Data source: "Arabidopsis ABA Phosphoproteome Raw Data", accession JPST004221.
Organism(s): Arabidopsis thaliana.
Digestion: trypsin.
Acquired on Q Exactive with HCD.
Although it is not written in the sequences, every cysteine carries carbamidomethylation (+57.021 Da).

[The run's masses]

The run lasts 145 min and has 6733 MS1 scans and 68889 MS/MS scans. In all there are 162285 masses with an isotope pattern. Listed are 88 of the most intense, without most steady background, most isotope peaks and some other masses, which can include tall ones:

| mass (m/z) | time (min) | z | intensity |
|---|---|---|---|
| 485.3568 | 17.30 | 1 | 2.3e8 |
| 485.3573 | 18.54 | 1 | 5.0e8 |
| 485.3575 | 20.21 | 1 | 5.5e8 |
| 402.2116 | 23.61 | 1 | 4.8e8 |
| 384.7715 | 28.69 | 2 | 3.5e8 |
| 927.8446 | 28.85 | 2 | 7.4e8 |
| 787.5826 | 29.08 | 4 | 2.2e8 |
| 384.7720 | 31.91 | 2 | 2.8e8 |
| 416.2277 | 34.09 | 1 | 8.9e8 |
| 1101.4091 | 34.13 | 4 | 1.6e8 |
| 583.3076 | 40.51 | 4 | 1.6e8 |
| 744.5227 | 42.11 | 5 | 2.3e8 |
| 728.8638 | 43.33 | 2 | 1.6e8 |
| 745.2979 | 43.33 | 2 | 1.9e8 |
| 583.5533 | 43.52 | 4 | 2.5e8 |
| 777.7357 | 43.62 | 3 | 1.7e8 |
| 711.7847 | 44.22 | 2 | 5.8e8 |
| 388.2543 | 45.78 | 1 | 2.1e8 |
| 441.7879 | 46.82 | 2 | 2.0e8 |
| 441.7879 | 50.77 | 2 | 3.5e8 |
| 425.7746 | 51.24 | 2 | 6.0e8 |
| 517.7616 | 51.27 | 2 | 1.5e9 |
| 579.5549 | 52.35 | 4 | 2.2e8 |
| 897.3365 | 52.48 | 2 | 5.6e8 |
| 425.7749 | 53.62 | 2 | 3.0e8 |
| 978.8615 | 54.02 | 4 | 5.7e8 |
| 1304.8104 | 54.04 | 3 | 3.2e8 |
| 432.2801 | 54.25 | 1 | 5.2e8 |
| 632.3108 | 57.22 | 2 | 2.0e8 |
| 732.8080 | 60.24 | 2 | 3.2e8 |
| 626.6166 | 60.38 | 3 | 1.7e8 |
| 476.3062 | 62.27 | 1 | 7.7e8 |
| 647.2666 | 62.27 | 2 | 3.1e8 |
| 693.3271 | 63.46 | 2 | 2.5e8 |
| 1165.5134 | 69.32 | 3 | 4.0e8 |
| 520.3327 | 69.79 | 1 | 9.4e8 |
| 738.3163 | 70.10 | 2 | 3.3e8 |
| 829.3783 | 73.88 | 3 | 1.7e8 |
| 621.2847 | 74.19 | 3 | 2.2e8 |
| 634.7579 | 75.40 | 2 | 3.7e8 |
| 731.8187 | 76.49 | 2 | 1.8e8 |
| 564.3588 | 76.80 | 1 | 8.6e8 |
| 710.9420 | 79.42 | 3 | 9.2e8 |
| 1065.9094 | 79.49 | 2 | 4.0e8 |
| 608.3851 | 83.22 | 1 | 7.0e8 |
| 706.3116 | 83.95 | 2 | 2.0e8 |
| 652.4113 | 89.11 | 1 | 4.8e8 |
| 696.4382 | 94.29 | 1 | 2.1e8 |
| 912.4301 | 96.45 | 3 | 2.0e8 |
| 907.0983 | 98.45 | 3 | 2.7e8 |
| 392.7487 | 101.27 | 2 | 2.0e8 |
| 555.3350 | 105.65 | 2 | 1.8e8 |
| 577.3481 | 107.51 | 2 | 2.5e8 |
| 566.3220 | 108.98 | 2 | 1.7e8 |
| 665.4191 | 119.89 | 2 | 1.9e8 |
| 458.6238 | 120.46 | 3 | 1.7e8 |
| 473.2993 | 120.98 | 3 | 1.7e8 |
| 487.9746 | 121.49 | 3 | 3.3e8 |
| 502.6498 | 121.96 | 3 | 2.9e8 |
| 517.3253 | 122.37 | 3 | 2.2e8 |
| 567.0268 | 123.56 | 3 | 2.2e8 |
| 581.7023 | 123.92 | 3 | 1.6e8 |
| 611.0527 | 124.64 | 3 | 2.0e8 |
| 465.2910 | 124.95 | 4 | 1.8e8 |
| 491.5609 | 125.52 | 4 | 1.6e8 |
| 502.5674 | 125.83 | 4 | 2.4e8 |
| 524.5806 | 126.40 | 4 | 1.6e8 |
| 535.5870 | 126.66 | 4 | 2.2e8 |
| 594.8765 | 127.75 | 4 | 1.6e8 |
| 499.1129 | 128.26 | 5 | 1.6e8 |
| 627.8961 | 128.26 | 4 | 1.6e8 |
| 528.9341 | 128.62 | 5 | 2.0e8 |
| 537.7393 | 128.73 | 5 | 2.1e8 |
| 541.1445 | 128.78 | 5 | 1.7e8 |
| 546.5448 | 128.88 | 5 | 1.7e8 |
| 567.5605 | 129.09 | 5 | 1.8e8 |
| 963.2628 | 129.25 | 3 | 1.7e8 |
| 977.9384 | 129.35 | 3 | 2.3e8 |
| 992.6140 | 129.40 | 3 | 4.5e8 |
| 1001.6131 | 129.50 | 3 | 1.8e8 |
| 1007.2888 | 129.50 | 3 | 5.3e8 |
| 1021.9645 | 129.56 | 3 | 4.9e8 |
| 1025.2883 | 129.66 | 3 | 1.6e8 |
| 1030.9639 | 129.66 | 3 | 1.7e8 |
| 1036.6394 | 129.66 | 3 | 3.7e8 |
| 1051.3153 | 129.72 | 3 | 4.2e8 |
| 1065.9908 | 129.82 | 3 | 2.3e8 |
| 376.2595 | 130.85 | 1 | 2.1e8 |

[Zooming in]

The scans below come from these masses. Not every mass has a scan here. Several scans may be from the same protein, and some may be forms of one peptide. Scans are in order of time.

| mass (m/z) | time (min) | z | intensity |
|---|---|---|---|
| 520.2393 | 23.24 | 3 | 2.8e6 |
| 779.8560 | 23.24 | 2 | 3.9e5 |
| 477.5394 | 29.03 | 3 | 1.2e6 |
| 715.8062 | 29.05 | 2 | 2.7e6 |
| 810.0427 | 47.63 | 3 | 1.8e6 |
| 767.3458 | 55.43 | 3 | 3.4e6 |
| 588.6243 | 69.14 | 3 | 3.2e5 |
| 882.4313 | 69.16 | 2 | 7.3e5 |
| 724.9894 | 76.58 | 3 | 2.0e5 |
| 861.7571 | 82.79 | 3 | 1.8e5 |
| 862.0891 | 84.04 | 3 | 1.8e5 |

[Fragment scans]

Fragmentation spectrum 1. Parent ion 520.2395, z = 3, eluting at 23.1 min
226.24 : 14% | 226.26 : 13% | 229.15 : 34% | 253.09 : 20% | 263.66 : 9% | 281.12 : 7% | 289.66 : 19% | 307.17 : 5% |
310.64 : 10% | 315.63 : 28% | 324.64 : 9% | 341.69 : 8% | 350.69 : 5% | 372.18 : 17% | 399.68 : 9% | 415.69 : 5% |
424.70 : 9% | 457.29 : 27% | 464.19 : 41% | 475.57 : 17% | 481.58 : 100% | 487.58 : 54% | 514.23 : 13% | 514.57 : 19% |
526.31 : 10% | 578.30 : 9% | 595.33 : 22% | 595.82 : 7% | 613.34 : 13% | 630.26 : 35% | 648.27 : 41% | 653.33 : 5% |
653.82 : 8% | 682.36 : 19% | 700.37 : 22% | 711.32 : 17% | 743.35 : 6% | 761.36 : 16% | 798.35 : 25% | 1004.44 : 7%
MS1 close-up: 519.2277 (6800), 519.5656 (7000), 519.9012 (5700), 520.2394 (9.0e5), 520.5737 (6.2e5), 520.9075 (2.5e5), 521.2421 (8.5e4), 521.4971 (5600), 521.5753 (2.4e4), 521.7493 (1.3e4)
Labelled peaks:
y4 457.29
y4(2+) 229.15
y6 711.32
y7 798.35
y7(2+) 399.68
y13(2+) 653.82
b2 253.09
b5 464.19
b6(2+) 281.12
b7 648.27
b7(2+) 324.64
b8 761.36
b9(2+) 424.70
y5-H3PO4 526.31
y5-H3PO4(2+) 263.66
y6-H3PO4 613.34
y6-H3PO4(2+) 307.17
y7-H3PO4 700.37
y7-H3PO4(2+) 350.69
b7-H2O 630.26
b7-H2O(2+) 315.63
b8-H2O 743.35
b8-H2O(2+) 372.18
b9-H2O(2+) 415.69
b11-H3PO4 1004.44
parent-H3PO4(3+) 487.58
parent-H2O(3+) 514.23
parent-H2O(3+) iso1 514.57
Best match: HDGPGPSLSSS(+79.97)PGRK - near certain, 98%
From: Autophagy-related protein 18h (ATG18H, Q8H1Q5)

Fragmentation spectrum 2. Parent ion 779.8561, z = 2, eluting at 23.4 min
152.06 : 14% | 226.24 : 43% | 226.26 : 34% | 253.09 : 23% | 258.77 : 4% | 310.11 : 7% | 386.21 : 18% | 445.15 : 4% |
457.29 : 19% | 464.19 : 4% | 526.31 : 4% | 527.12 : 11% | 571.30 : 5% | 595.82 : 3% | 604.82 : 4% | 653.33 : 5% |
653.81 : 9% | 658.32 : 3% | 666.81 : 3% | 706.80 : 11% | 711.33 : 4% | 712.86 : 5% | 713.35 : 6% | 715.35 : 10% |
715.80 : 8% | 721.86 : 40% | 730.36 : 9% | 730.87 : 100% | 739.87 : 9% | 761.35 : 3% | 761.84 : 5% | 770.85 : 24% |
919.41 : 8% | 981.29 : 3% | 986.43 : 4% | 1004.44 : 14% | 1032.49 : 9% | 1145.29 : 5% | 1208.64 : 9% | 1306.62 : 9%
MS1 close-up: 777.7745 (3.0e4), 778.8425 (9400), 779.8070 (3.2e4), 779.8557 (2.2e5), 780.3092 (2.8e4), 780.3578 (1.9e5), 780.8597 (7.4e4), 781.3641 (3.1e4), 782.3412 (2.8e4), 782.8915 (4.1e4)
Same neutral mass as scan 1, at another charge and at about the same time. Recurring here: that scan's b2, b5, b8, y4 and y13(2+).
Labelled peaks:
y4 457.29
y13 1306.62
y13(2+) 653.81
b2 253.09
b3 310.11
b5 464.19
b8 761.35
b14(2+) 706.80
y5-H3PO4 526.31
y13-H3PO4 1208.64
y13-H3PO4(2+) 604.82
b11-H3PO4 1004.44
parent-H3PO4(2+) 730.87
parent-H2O(2+) 770.85
Best match: HDGPGPSLSSS(+79.97)PGRK - very likely, 85%; alternatively HDGPGPSLS(+79.97)SSPGRK - long shot, 5%
The doubt is over which residue is modified.
From: Autophagy-related protein 18h (ATG18H, Q8H1Q5)

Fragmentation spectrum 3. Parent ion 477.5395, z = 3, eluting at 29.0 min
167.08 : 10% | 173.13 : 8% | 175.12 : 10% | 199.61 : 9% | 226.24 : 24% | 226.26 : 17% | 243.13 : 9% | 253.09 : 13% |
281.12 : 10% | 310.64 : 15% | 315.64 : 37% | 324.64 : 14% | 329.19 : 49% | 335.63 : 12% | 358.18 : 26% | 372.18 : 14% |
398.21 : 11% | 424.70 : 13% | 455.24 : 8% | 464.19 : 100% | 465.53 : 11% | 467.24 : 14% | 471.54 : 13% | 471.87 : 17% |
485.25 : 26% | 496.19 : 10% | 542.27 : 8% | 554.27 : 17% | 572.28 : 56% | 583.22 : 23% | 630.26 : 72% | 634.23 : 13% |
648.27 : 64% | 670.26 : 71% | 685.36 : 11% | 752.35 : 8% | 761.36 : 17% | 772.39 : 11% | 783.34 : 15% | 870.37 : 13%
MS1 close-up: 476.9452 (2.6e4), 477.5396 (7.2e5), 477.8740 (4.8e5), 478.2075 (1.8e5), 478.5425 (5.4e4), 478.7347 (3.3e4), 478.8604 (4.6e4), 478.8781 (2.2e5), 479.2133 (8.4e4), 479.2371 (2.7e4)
Compared with scan 1, the neutral mass is about 128.10 Da lighter. The peaks in common include that scan's b2, b5, b6(2+), b7, b7(2+), b8 and b9(2+). Shifted by that mass, divided by the ion's charge: that scan's y4 to 329.19 (y3 here), y6 to 583.22 (y5 here), y7 to 670.26 (y6 here), y7(2+) to 335.63 (y6(2+) here).
Labelled peaks:
y1 175.12
y3 329.19
y4 496.19
y5 583.22
y6 670.26
y6(2+) 335.63
y7 783.34
y8 870.37
b2 253.09
b5 464.19
b6(2+) 281.12
b7 648.27
b7(2+) 324.64
b8 761.36
b9(2+) 424.70
y4-H3PO4 398.21
y4-H3PO4(2+) 199.61
y5-H3PO4 485.25
y5-H3PO4(2+) 243.13
y6-H3PO4 572.28
y7-H3PO4 685.36
y8-H3PO4 772.39
b7-H2O 630.26
b7-H2O(2+) 315.64
b8-H2O(2+) 372.18
parent-H2O(3+) 471.54
parent-H2O(3+) iso1 471.87
Best match: HDGPGPSLSSS(+79.97)PGR - near certain, 99%
From: Autophagy-related protein 18h (ATG18H, Q8H1Q5)

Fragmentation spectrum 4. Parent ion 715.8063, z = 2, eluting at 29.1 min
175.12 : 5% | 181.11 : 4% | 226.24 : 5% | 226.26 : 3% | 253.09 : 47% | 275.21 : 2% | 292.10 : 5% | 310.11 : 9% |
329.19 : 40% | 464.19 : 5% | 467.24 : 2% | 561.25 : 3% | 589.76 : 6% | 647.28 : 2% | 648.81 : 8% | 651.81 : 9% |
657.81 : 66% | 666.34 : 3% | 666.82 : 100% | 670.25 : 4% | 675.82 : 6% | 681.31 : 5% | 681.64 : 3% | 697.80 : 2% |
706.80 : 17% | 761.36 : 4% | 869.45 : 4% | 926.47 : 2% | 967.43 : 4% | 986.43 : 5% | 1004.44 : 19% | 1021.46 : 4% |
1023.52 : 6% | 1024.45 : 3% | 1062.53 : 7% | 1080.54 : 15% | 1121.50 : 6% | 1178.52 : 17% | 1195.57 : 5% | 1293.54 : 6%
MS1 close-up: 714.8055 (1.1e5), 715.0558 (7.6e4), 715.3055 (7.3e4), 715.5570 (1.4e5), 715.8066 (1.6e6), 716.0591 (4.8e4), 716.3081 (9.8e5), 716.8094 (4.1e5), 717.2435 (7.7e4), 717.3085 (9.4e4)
Same neutral mass as scan 3, at another charge and at about the same time. Recurring here: scan 3's b2, b5, b8, y1, y3 and y6.
Labelled peaks:
y1 175.12
y3 329.19
y6 670.25
y9 967.43
y10 1024.45
y11 1121.50
y11(2+) 561.25
y12 1178.52
y12(2+) 589.76
y13 1293.54
y13(2+) 647.28
b2 253.09
b3 310.11
b5 464.19
b8 761.36
y9-H3PO4 869.45
y10-H3PO4 926.47
y11-H3PO4 1023.52
y12-H3PO4 1080.54
y13-H3PO4 1195.57
b3-H2O 292.10
b11-H3PO4 1004.44
parent-H3PO4(2+) 666.82
parent-H2O(2+) 706.80
Best match: HDGPGPSLSSS(+79.97)PGR - very likely, 85%; alternatively HDGPGPSLS(+79.97)SSPGR - long shot, 10%
The doubt is over which residue is modified.
From: Autophagy-related protein 18h (ATG18H, Q8H1Q5)

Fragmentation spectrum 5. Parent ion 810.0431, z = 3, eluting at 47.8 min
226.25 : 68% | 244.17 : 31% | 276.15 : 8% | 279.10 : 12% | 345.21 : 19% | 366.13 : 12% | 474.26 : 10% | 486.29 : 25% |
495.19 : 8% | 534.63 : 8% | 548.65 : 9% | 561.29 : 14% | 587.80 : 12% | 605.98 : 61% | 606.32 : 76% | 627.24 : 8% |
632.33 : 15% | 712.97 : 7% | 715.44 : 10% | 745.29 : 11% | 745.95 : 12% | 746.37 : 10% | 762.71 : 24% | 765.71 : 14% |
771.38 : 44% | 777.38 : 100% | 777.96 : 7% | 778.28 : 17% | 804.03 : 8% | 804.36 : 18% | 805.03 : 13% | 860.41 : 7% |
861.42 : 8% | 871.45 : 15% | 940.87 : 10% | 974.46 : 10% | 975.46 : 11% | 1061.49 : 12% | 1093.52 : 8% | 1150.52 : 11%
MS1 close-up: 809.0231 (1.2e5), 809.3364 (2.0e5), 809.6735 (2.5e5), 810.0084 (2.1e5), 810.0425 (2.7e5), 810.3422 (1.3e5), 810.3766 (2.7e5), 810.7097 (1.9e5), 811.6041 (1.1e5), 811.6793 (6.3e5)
Labelled peaks:
y2 276.15
y4 486.29
y6 715.44
y10(2+) 587.80
y20(2+) 1150.52
b8 871.45
parent-H3PO4(3+) 777.38
parent-H2O(3+) 804.03
parent-NH3(3+) 804.36
Best match: KNAELTVDTS(+79.97)DSEDQTKPLEK - toss-up, 50%; alternatively KNAELTVDT(+79.97)SDSEDQTKPLEK - long shot, 30%; alternatively KNAELTVDTSDS(+79.97)EDQTKPLEK - long shot, 5%
The doubt is over which residue is modified.
From: Autophagy-related protein 18h (ATG18H, Q8H1Q5)

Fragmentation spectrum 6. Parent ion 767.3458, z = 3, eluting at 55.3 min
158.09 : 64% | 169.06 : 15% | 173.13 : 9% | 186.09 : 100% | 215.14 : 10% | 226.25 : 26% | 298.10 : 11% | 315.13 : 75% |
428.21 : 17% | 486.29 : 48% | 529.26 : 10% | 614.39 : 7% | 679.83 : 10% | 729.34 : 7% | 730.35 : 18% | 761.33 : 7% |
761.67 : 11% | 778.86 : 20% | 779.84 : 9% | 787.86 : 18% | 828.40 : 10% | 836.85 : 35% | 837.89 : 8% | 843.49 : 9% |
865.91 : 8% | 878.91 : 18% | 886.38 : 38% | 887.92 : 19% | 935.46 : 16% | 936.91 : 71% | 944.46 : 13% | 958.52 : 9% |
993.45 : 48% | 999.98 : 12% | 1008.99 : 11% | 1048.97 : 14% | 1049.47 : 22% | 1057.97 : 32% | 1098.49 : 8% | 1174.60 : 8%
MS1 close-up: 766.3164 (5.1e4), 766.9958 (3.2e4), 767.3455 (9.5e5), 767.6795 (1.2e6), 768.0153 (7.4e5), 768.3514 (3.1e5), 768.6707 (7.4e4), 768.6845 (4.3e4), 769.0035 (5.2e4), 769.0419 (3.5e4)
Labelled peaks:
y4 486.29
y5 614.39
y7 843.49
y8 958.52
y10 1174.60
y14(2+) 836.85
y15(2+) 886.38
y16(2+) 936.91
y17(2+) 993.45
y18(2+) 1057.97
b2 186.09
b3 315.13
b4 428.21
b5 529.26
y12-H3PO4(2+) 679.83
y13-H3PO4(2+) 730.35
y14-H3PO4(2+) 787.86
y16-H3PO4(2+) 887.92
y17-H3PO4(2+) 944.46
y18-H3PO4(2+) 1008.99
y18-H2O(2+) 1048.97
b2-NH3 169.06
b3-NH3 298.10
a2 158.09
parent-H2O(3+) 761.33
parent-NH3(3+) 761.67
int. LT 215.14
y18-H2O(2+) iso1 1049.47
Best match: NAELTVDTS(+79.97)DSEDQTKPLEK - likely, 80%; alternatively NAELTVDTSDS(+79.97)EDQTKPLEK - long shot, 10%; alternatively NAELTVDT(+79.97)SDSEDQTKPLEK - long shot, 5%
The doubt is over which residue is modified.
From: Autophagy-related protein 18h (ATG18H, Q8H1Q5)

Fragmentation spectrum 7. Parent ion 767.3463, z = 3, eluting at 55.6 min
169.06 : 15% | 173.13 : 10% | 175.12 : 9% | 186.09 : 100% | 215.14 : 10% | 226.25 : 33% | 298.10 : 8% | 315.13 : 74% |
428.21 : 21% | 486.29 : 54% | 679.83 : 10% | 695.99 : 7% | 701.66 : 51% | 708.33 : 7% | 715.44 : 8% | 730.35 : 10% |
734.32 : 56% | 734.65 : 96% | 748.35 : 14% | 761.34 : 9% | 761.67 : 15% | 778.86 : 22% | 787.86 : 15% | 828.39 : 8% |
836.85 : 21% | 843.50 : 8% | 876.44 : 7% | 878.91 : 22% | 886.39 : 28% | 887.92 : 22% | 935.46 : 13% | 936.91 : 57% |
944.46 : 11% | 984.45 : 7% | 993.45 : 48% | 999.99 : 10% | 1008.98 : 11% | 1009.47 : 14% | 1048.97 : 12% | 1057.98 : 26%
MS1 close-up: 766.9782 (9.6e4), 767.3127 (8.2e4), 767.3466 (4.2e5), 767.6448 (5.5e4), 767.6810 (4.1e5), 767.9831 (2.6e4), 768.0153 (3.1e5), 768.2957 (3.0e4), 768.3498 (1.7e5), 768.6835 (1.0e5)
Labelled peaks:
y4 486.29
y6 715.44
y7 843.50
y14(2+) 836.85
y15(2+) 886.39
y16(2+) 936.91
y17(2+) 993.45
y18(2+) 1057.98
b2 186.09
b3 315.13
b4 428.21
y12-H3PO4(2+) 679.83
y13-H3PO4(2+) 730.35
y14-H3PO4(2+) 787.86
y16-H3PO4(2+) 887.92
y17-H3PO4(2+) 944.46
y17-H2O(2+) 984.45
y18-H3PO4(2+) 1008.98
y18-H2O(2+) 1048.97
b2-NH3 169.06
b3-NH3 298.10
parent-H2O(3+) 761.34
parent-NH3(3+) 761.67
int. LT 215.14
Best match: NAELTVDTS(+79.97)DSEDQTKPLEK - toss-up, 50%; alternatively NAELTVDTSDS(+79.97)EDQTKPLEK - toss-up, 45%
The doubt is over which residue is modified.
From: Autophagy-related protein 18h (ATG18H, Q8H1Q5)

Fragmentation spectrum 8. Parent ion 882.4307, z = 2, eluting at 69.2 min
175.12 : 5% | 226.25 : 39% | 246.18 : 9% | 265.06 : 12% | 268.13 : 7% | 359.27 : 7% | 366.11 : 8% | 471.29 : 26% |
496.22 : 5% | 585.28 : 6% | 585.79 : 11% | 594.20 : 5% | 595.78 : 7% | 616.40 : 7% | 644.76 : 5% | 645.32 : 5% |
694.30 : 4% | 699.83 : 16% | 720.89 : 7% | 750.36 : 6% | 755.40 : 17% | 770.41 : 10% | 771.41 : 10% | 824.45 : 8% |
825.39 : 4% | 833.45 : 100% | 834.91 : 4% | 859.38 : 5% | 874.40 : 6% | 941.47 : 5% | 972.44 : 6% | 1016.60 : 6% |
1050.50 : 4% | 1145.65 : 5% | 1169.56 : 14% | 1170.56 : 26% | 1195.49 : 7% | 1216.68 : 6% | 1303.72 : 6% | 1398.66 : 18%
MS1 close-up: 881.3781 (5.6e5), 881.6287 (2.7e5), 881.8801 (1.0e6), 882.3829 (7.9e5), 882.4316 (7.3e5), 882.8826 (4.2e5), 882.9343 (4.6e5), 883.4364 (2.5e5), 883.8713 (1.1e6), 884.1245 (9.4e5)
Labelled peaks:
y2 246.18
y3 359.27
y6 616.40
y10 1016.60
y11 1145.65
y12 1216.68
y13 1303.72
y14(2+) 720.89
y15-H3PO4(2+) 755.40
b11-H3PO4 1050.50
b13-H2O(2+) 644.76
b14-H2O(2+) 694.30
parent-H3PO4(2+) 833.45
Best match: VGS(+79.97)HSAESDVVGTVIVK - near certain, 98%
From: Autophagy-related protein 18h (ATG18H, Q8H1Q5)

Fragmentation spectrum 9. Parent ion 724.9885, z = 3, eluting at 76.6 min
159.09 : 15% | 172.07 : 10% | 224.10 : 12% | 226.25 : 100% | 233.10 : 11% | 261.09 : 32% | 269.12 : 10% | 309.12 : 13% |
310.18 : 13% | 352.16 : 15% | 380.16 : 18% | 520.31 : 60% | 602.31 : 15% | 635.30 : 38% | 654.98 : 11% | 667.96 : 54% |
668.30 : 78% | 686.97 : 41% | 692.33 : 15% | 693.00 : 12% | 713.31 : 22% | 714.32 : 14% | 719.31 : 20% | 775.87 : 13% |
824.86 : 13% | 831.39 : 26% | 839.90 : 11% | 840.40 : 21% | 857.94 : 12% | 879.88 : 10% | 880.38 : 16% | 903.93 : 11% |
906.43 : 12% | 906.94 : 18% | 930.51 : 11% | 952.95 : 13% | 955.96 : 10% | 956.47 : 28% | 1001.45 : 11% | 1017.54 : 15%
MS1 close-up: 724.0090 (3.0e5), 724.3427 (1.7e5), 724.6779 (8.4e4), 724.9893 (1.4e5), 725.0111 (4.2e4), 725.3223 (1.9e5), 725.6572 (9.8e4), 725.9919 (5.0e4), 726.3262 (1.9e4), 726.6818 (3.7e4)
Labelled peaks:
y2 310.18
y4 520.31
y8 930.51
y9 1017.54
y10(2+) 602.31
y13(2+) 824.86
y17(2+) 1001.45
y17(3+) 667.96
y18(3+) 686.97
b2 172.07
b3 269.12
y13-H3PO4(2+) 775.87
y14-H3PO4(2+) 839.90
y14-H2O(2+) 879.88
y16-H3PO4(2+) 903.93
b4-NH3 309.12
b5-NH3 380.16
parent-H3PO4(3+) 692.33
parent-NH3(3+) 719.31
imm(W) 159.09
y17(3+) iso1 668.30
y14-H3PO4(2+) iso1 840.40
y14-H2O(2+) iso1 880.38
Best match: NGPGAQS(+79.97)YDWSSSHVPLYK - near certain, 98%
From: Autophagy-related protein 18h (ATG18H, Q8H1Q5)

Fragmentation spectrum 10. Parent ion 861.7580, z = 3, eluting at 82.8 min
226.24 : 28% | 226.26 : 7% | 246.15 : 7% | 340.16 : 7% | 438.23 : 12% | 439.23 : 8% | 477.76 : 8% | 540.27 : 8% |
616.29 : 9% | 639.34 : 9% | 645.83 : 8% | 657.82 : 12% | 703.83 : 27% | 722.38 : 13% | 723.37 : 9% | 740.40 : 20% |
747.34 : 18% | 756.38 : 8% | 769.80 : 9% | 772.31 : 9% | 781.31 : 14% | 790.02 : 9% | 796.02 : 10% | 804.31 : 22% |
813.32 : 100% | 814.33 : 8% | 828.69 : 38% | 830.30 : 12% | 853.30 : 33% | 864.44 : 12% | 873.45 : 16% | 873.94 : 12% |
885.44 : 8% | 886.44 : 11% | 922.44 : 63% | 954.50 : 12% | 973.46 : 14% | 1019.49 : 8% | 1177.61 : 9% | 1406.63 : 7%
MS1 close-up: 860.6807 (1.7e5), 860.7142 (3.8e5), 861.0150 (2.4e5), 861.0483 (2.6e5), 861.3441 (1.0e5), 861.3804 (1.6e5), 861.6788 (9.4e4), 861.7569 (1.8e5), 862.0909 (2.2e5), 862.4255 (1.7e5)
Labelled peaks:
y2 246.15
y9 954.50
y9(2+) 477.76
y13 1406.63
y13(2+) 703.83
y14(2+) 747.34
y18(2+) 922.44
b5 540.27
b6 639.34
b7 740.40
b12 1177.61
y18-H3PO4(2+) 873.45
b7-H2O 722.38
b7-NH3 723.37
int. PQN 340.16
int. PPGVS 438.23
int. PQNV 439.23
Best match: LSPQNVTPPGVSPSTS(+79.97)PNNGNLVAR - likely, 75%; alternatively LSPQNVTPPGVSPST(+79.97)SPNNGNLVAR - long shot, 10%; alternatively LSPQNVTPPGVSPS(+79.97)TSPNNGNLVAR - long shot, 5%
The doubt is over which residue is modified.
From: Autophagy-related protein 18h (ATG18H, Q8H1Q5)

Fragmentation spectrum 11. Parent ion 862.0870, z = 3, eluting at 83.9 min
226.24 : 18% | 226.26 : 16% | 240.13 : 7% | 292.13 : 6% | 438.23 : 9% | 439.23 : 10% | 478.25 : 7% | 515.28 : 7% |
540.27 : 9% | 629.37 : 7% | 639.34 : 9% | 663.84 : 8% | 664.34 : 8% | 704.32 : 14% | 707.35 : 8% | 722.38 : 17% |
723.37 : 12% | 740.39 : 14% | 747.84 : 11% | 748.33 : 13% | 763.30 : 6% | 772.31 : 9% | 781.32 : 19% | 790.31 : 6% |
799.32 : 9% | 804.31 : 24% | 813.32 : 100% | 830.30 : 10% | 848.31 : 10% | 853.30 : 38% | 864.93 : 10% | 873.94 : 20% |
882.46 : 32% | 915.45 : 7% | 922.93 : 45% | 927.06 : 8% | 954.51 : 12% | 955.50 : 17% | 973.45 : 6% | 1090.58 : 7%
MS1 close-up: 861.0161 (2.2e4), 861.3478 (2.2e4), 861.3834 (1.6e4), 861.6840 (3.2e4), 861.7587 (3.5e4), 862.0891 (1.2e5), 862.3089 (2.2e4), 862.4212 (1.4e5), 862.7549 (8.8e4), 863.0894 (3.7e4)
Labelled peaks:
y6 629.37
y9 954.51
y13(2+) 663.84
b5 540.27
b6 639.34
b7 740.39
b11 1090.58
b7-H2O 722.38
b7-NH3 723.37
y13(2+) iso1 664.34
Best match: LSPQNVTPPGVS(+79.97)PSTSPNNGNLVAR picked at isotope +1 - toss-up, 45%; alternatively LSPQNVTPPGVSPSTS(+79.97)PNNGNLVAR picked at isotope +1 - long shot, 25%; alternatively LSPQNVT(+79.97)PPGVSPSTSPNNGNLVAR picked at isotope +1 - long shot, 10%; alternatively LSPQNVT(+79.97)PPGVSPSTSPNN(+0.98)GNLVAR - long shot, 5%
From: Autophagy-related protein 18h (ATG18H, Q8H1Q5)

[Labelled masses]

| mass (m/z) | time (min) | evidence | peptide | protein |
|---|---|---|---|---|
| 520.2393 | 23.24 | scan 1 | HDGPGPSLSSS(+79.97)PGRK | ATG18H |
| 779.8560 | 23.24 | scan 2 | HDGPGPSLSSS(+79.97)PGRK (site uncertain) | ATG18H |
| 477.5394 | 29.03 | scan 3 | HDGPGPSLSSS(+79.97)PGR | ATG18H |
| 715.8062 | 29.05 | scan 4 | HDGPGPSLSSS(+79.97)PGR (site uncertain) | ATG18H |
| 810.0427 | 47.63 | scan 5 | KNAELTVDTS(+79.97)DSEDQTKPLEK (site uncertain) | ATG18H |
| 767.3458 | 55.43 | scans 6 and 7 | NAELTVDTS(+79.97)DSEDQTKPLEK (site uncertain) | ATG18H |
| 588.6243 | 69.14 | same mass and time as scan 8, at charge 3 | VGS(+79.97)HSAESDVVGTVIVK | ATG18H |
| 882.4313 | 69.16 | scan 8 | VGS(+79.97)HSAESDVVGTVIVK | ATG18H |
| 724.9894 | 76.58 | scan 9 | NGPGAQS(+79.97)YDWSSSHVPLYK | ATG18H |
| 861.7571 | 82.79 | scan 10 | LSPQNVTPPGVSPSTS(+79.97)PNNGNLVAR (site uncertain) | ATG18H |
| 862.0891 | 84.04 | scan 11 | LSPQNVTPPGVS(+79.97)PSTSPNNGNLVAR picked at isotope +1 (modification uncertain) | ATG18H |

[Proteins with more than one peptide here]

- Scans 1, 2, 3, 4, 5, 6, 7, 8, 9, 10 and 11: 7 peptides of Autophagy-related protein 18h (ATG18H, Q8H1Q5). These scans cover residues 275-299, 332-346, 350-366, 418-436 and 648-668 of its 927 residues.